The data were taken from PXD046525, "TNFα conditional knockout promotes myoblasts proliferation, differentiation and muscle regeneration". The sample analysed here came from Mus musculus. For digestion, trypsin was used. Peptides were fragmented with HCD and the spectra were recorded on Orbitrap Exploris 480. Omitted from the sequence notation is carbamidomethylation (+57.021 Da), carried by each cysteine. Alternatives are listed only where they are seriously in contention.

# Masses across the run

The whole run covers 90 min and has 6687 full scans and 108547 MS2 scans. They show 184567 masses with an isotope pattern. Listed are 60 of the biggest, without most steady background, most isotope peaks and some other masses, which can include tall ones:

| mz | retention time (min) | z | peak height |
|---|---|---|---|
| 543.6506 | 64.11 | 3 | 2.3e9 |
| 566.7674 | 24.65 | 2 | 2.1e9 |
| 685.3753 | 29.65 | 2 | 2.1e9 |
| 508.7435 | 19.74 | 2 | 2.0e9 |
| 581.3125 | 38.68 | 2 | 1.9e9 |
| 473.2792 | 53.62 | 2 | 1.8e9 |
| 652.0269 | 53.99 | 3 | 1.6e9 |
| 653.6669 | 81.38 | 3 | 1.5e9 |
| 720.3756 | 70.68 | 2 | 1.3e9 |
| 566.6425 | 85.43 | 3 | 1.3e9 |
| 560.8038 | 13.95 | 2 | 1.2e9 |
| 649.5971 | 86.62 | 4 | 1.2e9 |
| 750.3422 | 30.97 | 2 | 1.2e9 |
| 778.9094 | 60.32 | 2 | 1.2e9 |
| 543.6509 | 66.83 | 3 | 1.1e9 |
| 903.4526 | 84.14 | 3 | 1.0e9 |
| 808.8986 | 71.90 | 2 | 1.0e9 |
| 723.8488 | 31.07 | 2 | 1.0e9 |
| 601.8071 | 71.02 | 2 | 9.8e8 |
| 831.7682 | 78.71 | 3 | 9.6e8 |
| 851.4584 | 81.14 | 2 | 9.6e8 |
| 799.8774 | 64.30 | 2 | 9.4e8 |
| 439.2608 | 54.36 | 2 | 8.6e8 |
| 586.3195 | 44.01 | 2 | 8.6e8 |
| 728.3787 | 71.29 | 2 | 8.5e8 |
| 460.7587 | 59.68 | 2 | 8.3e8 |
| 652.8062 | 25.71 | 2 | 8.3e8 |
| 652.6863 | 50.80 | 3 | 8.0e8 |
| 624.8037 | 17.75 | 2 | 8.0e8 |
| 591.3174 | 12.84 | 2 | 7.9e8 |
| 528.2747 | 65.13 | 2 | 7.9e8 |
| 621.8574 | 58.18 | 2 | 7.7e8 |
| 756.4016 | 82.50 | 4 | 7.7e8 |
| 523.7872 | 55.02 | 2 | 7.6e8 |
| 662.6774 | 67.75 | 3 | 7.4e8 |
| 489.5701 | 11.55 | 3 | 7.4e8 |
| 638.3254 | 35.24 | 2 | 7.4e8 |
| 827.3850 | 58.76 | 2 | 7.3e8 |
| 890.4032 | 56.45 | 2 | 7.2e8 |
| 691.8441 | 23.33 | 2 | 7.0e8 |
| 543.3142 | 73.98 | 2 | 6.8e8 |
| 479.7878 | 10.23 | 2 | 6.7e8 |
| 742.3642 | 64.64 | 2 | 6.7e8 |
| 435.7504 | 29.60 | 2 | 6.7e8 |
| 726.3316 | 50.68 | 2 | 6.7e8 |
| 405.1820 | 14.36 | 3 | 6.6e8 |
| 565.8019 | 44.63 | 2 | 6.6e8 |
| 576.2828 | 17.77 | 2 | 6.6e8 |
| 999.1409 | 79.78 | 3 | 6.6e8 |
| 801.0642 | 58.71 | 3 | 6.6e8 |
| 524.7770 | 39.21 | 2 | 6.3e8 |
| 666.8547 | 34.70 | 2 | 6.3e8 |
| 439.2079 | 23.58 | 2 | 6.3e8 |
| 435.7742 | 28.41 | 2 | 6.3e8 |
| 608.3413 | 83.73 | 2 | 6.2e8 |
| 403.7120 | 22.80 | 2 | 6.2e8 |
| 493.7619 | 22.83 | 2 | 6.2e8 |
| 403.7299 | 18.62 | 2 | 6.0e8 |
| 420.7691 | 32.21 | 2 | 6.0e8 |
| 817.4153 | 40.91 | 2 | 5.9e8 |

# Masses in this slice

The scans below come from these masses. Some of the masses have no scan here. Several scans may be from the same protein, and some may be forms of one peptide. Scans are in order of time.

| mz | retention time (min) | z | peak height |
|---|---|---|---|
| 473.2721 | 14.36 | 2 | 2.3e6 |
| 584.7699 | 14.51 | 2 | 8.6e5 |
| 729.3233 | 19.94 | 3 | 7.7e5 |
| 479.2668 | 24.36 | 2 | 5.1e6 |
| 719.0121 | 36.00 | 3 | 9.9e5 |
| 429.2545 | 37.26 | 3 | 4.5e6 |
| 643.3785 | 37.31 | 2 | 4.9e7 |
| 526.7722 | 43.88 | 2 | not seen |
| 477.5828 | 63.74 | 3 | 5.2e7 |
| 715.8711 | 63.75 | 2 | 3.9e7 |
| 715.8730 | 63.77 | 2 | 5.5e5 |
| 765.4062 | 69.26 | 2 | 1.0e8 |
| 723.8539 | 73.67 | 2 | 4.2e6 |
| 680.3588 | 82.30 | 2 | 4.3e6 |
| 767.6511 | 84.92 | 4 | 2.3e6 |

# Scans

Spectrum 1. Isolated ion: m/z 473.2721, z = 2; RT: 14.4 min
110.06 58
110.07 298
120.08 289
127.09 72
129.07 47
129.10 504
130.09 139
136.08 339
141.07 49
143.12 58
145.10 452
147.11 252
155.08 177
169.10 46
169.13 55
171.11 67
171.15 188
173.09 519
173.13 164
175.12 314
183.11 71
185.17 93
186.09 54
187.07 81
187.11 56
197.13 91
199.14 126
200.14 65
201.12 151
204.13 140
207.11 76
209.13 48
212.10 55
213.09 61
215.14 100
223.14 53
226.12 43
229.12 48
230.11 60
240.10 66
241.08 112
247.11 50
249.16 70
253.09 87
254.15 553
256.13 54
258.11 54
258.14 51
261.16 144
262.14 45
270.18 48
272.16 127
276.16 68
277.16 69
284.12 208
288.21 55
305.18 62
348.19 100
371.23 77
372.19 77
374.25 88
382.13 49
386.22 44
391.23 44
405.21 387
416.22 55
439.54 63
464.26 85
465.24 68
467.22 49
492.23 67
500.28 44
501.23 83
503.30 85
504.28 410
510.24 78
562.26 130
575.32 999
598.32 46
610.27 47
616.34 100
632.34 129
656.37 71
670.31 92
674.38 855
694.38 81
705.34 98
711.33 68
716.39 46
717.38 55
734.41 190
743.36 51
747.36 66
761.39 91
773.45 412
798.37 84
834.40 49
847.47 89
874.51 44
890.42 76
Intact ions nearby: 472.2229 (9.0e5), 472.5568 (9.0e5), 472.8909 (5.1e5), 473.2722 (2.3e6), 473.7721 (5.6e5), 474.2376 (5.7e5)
Annotated peaks:
y1 147.11
y2 204.13
y3 261.16
y4 348.19
y5 405.21
y6 504.28
y7 575.32
y8 674.38
y9 773.45
y10 874.51
b2 173.09
b3 272.16
b4 371.23
y1-H2O 129.10
y1-NH3 130.09
y2-NH3 187.11
y8-H2O 656.37
b2-H2O 155.08
b3-H2O 254.15
a2 145.10
prec-H2O²⁺ 464.26
internal VA-CO 143.12
internal VA 171.11
internal VV-CO 171.15
internal TV-CO 173.13
internal TV-H2O 183.11
internal VV 199.14
internal TV 201.12
internal VVA 270.18
Leading candidate: ATVVAVGSGGK
Chance of being right: 99%

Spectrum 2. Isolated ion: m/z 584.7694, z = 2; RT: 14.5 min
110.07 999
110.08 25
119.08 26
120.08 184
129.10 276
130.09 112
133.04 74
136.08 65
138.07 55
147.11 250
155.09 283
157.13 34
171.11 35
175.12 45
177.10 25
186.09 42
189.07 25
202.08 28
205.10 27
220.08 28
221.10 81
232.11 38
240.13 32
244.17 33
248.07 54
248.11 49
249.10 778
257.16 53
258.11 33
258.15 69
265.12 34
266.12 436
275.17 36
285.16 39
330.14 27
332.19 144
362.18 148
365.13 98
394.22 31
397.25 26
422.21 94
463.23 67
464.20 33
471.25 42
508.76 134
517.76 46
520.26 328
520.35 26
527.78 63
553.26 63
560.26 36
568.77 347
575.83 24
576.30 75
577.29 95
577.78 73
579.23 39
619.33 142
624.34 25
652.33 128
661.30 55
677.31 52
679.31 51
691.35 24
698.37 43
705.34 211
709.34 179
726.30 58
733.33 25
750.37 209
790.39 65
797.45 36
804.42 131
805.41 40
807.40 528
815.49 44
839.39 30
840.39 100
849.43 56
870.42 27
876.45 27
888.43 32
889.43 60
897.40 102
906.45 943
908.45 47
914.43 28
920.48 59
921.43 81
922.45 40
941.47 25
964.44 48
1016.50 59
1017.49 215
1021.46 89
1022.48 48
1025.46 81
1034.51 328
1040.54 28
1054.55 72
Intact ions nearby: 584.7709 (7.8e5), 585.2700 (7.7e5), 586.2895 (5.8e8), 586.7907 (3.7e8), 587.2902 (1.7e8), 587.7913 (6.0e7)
Annotated peaks:
y1 147.11
y2 244.17
y6 576.30
y7 705.34
y8 804.42
y9 964.44
y10 1021.46
b2 205.10
b3 365.13
b4 464.20
y1-H2O 129.10
y1-NH3 130.09
a2 177.10
imm F 120.08
imm C(cam) 133.04
Leading candidate: FGCVESGTSPK
Chance of being right: 90%

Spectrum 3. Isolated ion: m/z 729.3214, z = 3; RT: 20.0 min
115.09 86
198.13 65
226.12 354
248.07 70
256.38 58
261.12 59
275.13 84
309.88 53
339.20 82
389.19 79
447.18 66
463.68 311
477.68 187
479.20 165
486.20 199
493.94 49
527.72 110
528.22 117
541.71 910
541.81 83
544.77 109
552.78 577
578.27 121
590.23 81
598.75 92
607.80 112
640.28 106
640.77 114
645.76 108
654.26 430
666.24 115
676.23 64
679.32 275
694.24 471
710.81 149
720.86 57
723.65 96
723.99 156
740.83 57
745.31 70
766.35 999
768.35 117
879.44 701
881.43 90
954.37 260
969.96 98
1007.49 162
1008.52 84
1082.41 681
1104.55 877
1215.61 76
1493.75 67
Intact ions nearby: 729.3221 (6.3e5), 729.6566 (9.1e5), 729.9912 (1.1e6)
Annotated peaks:
y4 479.20
y5 578.27
y6 679.32
y7 766.35
y8 879.44
y9 1007.49
y10 1104.55
y10²⁺ 552.78
b2 248.07
b6 694.24
b8²⁺ 477.68
b9 1082.41
b9²⁺ 541.71
b10²⁺ 590.23
b11²⁺ 654.26
b12²⁺ 710.81
y11-H2O²⁺ 607.80
b6-H2O 676.23
b11-NH3²⁺ 645.76
b13-H2O²⁺ 745.31
a6 666.24
prec-NH3³⁺ 723.65
internal QP-CO 198.13
internal QP 226.12
internal PY 261.12
internal HH 275.13
internal PQL 339.20
internal PYQ 389.19
internal GDHH 447.18
prec-NH3³⁺+i 723.99
Leading candidate: SCGDHHPYQPQLSTVCSGR
Chance of being right: 99%

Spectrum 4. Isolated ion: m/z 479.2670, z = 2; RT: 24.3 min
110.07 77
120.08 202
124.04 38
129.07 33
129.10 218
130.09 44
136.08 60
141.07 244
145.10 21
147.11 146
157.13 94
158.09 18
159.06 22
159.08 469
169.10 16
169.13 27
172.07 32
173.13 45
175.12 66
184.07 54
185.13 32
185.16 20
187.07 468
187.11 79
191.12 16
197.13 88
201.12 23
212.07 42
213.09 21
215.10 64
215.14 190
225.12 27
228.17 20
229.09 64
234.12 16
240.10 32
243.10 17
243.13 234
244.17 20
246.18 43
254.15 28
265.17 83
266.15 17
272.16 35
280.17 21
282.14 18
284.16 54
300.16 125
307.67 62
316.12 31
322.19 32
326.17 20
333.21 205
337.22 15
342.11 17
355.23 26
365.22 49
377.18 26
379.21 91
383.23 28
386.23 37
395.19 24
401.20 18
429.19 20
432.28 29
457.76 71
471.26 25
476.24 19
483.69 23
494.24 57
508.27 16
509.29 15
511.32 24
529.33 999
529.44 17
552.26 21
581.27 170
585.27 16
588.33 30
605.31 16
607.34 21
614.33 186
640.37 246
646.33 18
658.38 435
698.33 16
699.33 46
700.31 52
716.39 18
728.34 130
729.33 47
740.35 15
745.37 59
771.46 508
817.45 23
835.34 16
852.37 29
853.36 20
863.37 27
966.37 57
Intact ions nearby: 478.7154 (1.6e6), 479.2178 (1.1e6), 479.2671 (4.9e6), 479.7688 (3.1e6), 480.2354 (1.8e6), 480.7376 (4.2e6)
Annotated peaks:
y1 147.11
y2 246.18
y3 333.21
y4 432.28
y5 529.33
y5²⁺ 265.17
y6 658.38
y7 771.46
y7²⁺ 386.23
b2 187.07
b3 300.16
b4 429.19
y1-H2O 129.10
y1-NH3 130.09
y2-H2O 228.17
y5-H2O 511.32
y6-H2O 640.37
b3-H2O 282.14
a2 159.08
a3 272.16
internal PV-CO 169.13
internal PV 197.13
internal EI-CO 215.14
internal EI-H2O 225.12
internal EI 243.13
internal PVS-H2O 266.15
internal PVS 284.16
internal EPV 326.17
internal PVSV 383.23
Leading candidate: GEIEPVSVK
Chance of being right: 99%

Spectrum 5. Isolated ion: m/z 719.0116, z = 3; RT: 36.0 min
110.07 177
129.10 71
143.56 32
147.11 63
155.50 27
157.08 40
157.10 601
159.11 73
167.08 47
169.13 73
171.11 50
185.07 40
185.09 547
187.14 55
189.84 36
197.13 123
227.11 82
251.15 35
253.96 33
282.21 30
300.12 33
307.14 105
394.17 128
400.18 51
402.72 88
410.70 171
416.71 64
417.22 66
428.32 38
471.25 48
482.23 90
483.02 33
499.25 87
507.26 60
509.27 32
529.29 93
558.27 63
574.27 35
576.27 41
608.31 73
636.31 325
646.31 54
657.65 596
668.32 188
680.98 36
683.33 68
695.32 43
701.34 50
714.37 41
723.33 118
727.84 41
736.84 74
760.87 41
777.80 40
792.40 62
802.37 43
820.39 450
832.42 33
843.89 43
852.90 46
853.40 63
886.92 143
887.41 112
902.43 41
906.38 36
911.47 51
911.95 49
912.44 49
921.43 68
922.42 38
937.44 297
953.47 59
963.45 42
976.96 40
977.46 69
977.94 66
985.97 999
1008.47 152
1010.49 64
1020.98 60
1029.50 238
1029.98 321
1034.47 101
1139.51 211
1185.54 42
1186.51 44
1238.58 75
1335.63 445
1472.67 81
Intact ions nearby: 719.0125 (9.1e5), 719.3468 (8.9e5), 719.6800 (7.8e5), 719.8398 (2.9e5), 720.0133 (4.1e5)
Annotated peaks:
y1 147.11
y2 307.14
y3 394.17
y4 507.26
y5 636.31
y6 723.33
y8 921.43
y9 1008.47
y10 1139.51
y11 1238.58
y13 1472.67
y13²⁺ 736.84
y16²⁺ 886.92
y17²⁺ 937.44
y18²⁺ 985.97
y18³⁺ 657.65
y19²⁺ 1029.50
b2 185.09
b7 683.33
b8 820.39
b8²⁺ 410.70
b13 1335.63
b13²⁺ 668.32
y1-H2O 129.10
y13-H2O²⁺ 727.84
y18-H2O²⁺ 976.96
y18-NH3²⁺ 977.46
y19-NH3²⁺ 1020.98
b2-H2O 167.08
b8-H2O 802.37
a2 157.10
a8 792.40
internal PV-CO 169.13
internal PV 197.13
internal PTSN 400.18
internal PTSNV 499.25
imm H 110.07
Leading candidate: PSPTSNVHPVMSTPSELSCK
Chance of being right: 99%

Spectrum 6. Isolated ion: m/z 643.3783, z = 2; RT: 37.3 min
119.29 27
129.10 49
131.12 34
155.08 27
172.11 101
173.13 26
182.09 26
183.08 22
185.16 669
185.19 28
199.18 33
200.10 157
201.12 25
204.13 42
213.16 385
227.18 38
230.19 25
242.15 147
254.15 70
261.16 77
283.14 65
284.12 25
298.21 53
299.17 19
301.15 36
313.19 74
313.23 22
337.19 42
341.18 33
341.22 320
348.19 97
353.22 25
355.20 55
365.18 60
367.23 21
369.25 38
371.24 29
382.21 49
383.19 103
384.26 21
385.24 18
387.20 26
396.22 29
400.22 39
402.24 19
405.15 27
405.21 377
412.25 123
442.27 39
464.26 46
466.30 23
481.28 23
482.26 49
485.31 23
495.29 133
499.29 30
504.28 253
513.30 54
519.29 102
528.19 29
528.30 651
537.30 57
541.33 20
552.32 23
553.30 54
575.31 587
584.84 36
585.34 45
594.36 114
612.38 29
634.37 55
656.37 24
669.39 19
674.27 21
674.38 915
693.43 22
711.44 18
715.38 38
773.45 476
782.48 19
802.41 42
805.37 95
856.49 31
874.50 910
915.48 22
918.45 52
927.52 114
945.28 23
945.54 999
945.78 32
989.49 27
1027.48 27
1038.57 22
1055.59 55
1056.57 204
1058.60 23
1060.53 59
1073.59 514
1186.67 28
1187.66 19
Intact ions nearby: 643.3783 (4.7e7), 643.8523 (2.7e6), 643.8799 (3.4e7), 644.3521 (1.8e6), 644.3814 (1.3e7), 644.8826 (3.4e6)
Against scan 1, this peptide measures about 340.21 Da heavier. The peaks in common include that scan's y3, y4, y5, y6, y7, y8, y9 and y10. Moved by the same mass: that scan's b2 to 513.30 (b5 here), b4 to 711.44 (b7 here).
Annotated peaks:
y2 204.13
y3 261.16
y4 348.19
y5 405.21
y6 504.28
y7 575.31
y8 674.38
y9 773.45
y10 874.50
y11 945.54
y12 1073.59
y12²⁺ 537.30
y13 1186.67
b2 213.16
b3 341.22
b4 412.25
b5 513.30
b7 711.44
b8 782.48
y1-H2O 129.10
y5-H2O 387.20
y8-H2O 656.37
y10-H2O 856.49
y11-H2O 927.52
y12-H2O 1055.59
y12-NH3 1056.57
y12-H2O²⁺ 528.30
y13-H2O²⁺ 584.84
b5-H2O 495.29
b6-H2O 594.36
b7-H2O 693.43
a2 185.16
a3 313.23
a4 384.26
prec-H2O²⁺ 634.37
internal QA-CO 172.11
internal TV-CO 173.13
internal QA 200.10
internal TV 201.12
internal LQ 242.15
internal QAT-H2O 283.14
internal QAT 301.15
internal LQA 313.19
internal VVAV 369.25
internal QATV 400.22
y13-H2O²⁺+i 585.34
Leading candidate: VLQATVVAVGSGGK
Chance of being right: 99%

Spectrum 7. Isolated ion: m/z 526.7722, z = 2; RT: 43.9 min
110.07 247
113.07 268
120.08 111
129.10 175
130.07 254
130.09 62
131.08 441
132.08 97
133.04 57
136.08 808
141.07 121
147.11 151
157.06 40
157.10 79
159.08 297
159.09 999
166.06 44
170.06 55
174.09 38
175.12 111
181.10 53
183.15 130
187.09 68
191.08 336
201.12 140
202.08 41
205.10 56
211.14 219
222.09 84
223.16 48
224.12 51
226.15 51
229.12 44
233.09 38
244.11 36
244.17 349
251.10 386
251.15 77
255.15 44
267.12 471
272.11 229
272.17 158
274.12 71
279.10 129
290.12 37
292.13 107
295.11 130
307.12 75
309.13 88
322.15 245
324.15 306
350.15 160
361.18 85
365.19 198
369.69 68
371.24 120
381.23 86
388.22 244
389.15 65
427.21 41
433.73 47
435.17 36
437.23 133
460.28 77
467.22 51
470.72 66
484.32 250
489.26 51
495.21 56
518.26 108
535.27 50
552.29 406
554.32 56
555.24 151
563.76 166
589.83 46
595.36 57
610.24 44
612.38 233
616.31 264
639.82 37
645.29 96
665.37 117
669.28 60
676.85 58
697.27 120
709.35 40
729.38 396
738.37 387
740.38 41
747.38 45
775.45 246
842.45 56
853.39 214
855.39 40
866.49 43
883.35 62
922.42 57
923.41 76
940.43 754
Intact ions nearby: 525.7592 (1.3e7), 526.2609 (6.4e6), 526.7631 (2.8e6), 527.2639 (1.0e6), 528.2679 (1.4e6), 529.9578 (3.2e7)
Annotated peaks:
y1 147.11
y4 388.22
y6 616.31
y8²⁺ 433.73
b2 324.15
b3 437.23
y1-H2O 129.10
y1-NH3 130.09
prec-NH3²⁺ 518.26
imm H 110.07
imm W 159.09
Leading candidate: WHIPMPSGK
Chance of being right: 95%
Probably co-isolated: GTMYWSDWGNHPK (3+, m/z 526.90): b2 159.08, y2 244.17, b3 290.12, y3 381.23, y5 552.29, y6 738.37, y7 853.39, y8 940.43

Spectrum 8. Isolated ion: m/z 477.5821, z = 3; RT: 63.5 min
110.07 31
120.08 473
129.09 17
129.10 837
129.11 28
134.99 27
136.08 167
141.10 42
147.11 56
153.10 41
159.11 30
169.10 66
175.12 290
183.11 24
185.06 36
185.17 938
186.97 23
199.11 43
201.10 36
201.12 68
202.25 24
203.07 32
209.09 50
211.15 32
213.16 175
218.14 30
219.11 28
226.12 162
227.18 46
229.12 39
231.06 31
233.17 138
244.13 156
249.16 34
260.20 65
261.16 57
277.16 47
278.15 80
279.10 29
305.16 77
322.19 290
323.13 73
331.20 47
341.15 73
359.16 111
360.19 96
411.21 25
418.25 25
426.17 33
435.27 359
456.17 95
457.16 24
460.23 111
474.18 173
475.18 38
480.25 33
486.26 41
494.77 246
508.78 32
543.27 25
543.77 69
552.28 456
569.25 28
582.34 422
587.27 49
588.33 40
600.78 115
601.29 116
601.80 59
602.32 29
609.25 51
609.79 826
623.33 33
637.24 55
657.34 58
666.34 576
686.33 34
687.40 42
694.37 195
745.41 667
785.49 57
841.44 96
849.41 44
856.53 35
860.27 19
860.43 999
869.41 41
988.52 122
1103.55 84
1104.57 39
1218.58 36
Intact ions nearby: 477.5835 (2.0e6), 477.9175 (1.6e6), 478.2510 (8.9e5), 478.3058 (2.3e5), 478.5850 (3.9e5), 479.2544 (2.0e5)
Annotated peaks:
y1 175.12
y2 322.19
y3 435.27
y3²⁺ 218.14
y4 582.34
y5 745.41
y6 860.43
y7 988.52
y7²⁺ 494.77
y8 1103.55
y8²⁺ 552.28
y9 1218.58
y9²⁺ 609.79
y10²⁺ 666.34
b2 213.16
b6 686.33
y2-NH3 305.16
y3-NH3 418.25
y8-H2O²⁺ 543.27
y8-NH3²⁺ 543.77
y9-H2O²⁺ 600.78
y9-NH3²⁺ 601.29
y10-H2O²⁺ 657.34
b5-H2O²⁺ 277.16
a2 185.17
internal LD-CO 201.12
internal DD-CO 203.07
internal LD 229.12
internal DD 231.06
internal FL-CO 233.17
internal DK 244.13
internal FL 261.16
internal DY 279.10
internal DDK 359.16
internal DDKD 474.18
imm F 120.08
imm R 129.11
imm Y 136.08
Leading candidate: VLDDKDYFLFR
Chance of being right: 99%

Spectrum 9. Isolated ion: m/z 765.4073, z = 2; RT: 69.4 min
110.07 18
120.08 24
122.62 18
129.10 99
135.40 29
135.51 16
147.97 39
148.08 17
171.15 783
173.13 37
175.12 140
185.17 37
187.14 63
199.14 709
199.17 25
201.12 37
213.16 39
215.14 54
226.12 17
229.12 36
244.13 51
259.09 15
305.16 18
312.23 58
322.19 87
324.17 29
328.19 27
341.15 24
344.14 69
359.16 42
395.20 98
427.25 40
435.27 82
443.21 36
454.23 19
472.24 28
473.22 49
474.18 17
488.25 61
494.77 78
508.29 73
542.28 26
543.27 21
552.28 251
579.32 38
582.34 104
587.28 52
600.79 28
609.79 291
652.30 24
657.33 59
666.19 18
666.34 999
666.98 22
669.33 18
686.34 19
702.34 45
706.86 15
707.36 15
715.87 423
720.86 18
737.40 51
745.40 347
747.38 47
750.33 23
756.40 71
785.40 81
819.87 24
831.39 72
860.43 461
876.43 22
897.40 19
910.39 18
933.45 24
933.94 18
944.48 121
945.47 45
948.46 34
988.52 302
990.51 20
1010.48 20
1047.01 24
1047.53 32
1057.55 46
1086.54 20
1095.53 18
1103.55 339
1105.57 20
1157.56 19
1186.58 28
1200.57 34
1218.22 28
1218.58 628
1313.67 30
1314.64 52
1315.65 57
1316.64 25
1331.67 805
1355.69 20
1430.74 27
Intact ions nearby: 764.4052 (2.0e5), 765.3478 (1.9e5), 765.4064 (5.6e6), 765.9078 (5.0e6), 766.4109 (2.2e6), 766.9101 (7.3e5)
Compared with scan 8, the neutral mass is about 99.08 Da heavier. Recurring here: that scan's y6, y7, y7²⁺, y8, y8²⁺, y9, y9²⁺ and y10²⁺. Moved by the same mass: scan 8's b2 to 312.23 (b3 here), b6 to 785.40 (b7 here).
Annotated peaks:
y1 175.12
y2 322.19
y3 435.27
y4 582.34
y5 745.40
y6 860.43
y7 988.52
y7²⁺ 494.77
y8 1103.55
y8²⁺ 552.28
y9 1218.58
y9²⁺ 609.79
y10 1331.67
y10²⁺ 666.34
y11 1430.74
y11²⁺ 715.87
b2 199.14
b3 312.23
b4 427.25
b5 542.28
b7 785.40
b8 948.46
b9 1095.53
b11 1355.69
y2-NH3 305.16
y8-NH3 1086.54
y8-H2O²⁺ 543.27
y9-H2O 1200.57
y9-H2O²⁺ 600.79
y10-H2O 1313.67
y10-NH3 1314.64
y10-H2O²⁺ 657.33
y11-H2O²⁺ 706.86
y11-NH3²⁺ 707.36
a2 171.15
prec-H2O²⁺ 756.40
internal VL-CO 185.17
internal LD-CO 201.12
internal VL 213.16
internal LD 229.12
internal DK 244.13
internal VLD 328.19
internal DDK 359.16
internal VLDD 443.21
internal LDDK 472.24
imm F 120.08
y10-NH3+i 1315.65
Leading candidate: VVLDDKDYFLFR
Chance of being right: 99%

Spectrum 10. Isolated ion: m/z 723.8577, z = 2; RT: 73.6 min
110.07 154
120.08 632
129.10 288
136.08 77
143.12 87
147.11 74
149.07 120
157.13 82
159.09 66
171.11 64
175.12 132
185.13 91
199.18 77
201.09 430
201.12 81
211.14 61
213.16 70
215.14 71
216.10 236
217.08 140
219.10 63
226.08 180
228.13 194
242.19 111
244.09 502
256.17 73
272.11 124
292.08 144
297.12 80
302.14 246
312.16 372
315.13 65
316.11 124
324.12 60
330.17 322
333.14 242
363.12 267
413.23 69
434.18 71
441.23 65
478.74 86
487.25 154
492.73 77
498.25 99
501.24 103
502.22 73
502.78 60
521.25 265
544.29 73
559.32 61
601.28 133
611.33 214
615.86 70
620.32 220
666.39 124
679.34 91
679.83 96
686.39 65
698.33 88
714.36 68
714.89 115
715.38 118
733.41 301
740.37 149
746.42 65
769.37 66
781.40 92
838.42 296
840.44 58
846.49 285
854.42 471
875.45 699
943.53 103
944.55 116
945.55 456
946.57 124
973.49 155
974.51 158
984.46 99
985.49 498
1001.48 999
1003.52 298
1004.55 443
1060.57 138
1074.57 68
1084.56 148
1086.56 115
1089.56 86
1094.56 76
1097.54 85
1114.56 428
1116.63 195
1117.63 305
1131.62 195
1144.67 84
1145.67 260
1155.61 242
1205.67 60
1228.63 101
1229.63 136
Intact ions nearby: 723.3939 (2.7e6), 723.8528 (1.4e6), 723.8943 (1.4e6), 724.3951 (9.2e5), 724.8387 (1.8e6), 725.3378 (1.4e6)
Annotated peaks: none
Leading candidate: no peptide assigned
Some peaks fit a peptide that may have been co-isolated: IAAMDPIICTALR (2+, m/z 722.89): y1 175.12, b2 185.13, b3 256.17, y5 620.32, y6 733.41, y7 846.49, b9 985.49

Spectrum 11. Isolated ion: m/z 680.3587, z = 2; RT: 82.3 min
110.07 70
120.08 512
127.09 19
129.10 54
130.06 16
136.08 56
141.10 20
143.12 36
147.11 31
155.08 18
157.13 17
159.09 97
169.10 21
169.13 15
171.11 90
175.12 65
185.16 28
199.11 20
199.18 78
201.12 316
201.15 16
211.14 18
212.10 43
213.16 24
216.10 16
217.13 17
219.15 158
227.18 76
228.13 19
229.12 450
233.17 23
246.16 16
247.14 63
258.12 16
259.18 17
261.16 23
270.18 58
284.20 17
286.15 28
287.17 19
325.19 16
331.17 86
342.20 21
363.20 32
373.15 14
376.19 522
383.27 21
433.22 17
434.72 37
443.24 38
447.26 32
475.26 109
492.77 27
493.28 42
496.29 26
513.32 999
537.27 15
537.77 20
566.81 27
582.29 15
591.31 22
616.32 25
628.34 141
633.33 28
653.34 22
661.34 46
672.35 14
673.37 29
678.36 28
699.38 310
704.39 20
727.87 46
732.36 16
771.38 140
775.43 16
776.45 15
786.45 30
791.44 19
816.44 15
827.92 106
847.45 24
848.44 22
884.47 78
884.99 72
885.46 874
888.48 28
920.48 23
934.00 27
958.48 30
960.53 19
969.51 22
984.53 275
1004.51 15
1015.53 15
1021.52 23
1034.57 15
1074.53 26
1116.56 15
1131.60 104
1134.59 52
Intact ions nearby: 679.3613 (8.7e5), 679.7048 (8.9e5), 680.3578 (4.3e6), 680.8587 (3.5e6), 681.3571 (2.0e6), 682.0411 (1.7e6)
Annotated peaks:
y1 175.12
y2 246.16
y5 513.32
y6 628.34
y7 699.38
y8 885.46
y8²⁺ 443.24
y9 984.53
y9²⁺ 492.77
y10 1131.60
b2 229.12
b3 376.19
b4 475.26
b5 661.34
y5-NH3 496.29
y8-NH3²⁺ 434.72
a2 201.12
a4 447.26
internal PG-CO 127.09
internal GL-CO 143.12
internal PG 155.08
internal GL 171.11
internal FV-CO 219.15
internal IF-CO 233.17
internal FV 247.14
internal WA 258.12
internal IF 261.16
internal VW 286.15
internal WAD 373.15
internal FVW 433.22
imm F 120.08
imm W 159.09
Leading candidate: DIFVWADPGLAR
Chance of being right: 99%

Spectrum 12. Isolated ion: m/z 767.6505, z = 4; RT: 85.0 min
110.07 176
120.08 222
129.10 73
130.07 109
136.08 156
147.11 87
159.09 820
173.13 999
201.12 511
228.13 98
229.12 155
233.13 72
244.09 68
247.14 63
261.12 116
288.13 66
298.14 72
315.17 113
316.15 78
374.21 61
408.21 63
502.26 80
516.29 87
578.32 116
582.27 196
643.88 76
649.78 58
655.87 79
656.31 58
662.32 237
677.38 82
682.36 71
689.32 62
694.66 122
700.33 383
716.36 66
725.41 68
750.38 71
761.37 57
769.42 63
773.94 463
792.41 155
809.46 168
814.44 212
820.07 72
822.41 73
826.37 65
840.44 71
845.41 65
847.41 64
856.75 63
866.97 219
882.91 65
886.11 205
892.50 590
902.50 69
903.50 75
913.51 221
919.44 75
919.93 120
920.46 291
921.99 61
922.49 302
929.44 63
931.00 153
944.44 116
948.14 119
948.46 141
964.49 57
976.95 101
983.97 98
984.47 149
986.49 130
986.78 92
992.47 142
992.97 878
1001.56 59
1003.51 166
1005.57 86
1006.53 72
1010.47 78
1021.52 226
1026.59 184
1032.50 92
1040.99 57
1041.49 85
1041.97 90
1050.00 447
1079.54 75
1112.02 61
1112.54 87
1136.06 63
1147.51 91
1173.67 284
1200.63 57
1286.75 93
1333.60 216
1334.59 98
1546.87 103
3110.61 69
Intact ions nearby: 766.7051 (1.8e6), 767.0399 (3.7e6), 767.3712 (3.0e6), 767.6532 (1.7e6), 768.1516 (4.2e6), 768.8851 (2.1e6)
Annotated peaks:
y1 147.11
y4 408.21
y6 578.32
y7 677.38
y8 814.44
y9 913.51
y10 1026.59
y11 1173.67
y12 1286.75
y12²⁺ 643.88
y13²⁺ 725.41
y14 1546.87
y14²⁺ 773.94
y14³⁺ 516.29
y15²⁺ 809.46
y16²⁺ 866.97
y17²⁺ 931.00
b5 582.27
b7 792.41
b9 1021.52
b13²⁺ 761.37
y1-H2O 129.10
y17-H2O²⁺ 921.99
y17-NH3²⁺ 922.49
b9-H2O 1003.51
b9-H2O²⁺ 502.26
b15-NH3²⁺ 882.91
internal PYI 374.21
imm H 110.07
imm F 120.08
imm Y 136.08
imm W 159.09
Leading candidate: IAMHEPLQTWQDAPYIFIVHVGISSSK
Chance of being right: 99%

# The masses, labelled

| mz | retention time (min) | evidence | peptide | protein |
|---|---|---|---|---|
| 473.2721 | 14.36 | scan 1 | ATVVAVGSGGK | Hspe1 |
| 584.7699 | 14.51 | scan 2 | FGCVESGTSPK | Limd1 |
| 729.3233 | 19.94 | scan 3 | SCGDHHPYQPQLSTVCSGR | Limd1 |
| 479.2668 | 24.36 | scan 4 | GEIEPVSVK | Hspe1 |
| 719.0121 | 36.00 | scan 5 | PSPTSNVHPVMSTPSELSCK | Limd1 |
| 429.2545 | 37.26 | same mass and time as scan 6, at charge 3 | VLQATVVAVGSGGK | Hspe1 |
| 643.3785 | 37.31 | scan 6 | VLQATVVAVGSGGK | Hspe1 |
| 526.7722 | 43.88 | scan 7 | WHIPMPSGK | Tmem87a |
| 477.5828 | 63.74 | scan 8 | VLDDKDYFLFR | Hspe1 |
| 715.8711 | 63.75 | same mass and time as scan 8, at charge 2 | VLDDKDYFLFR | Hspe1 |
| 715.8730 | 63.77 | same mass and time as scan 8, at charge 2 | VLDDKDYFLFR | Hspe1 |
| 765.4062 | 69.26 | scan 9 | VVLDDKDYFLFR | Hspe1 |
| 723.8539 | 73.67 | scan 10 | unknown | - |
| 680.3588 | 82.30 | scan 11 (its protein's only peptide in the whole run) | DIFVWADPGLAR | Il3ra (rests on one peptide) |
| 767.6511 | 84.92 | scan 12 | IAMHEPLQTWQDAPYIFIVHVGISSSK | Tmem87a |

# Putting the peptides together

- Scans 1, 4, 6, 8 and 9: 5 peptides of 10 kDa heat shock protein, mitochondrial (Hspe1, Q64433). These scans cover residues 41-54, 58-66 and 81-92 of its 102 residues.
- Scans 2, 3 and 5: 3 peptides of LIM domain-containing protein 1 (Limd1, Q9QXD8). These scans cover residues 216-234 and 364-394 of its 668 residues.
- Scans 7 and 12: 2 peptides of Transmembrane protein 87A (Tmem87a, Q8BXN9). These scans cover residues 42-50 and 168-194 of its 555 residues.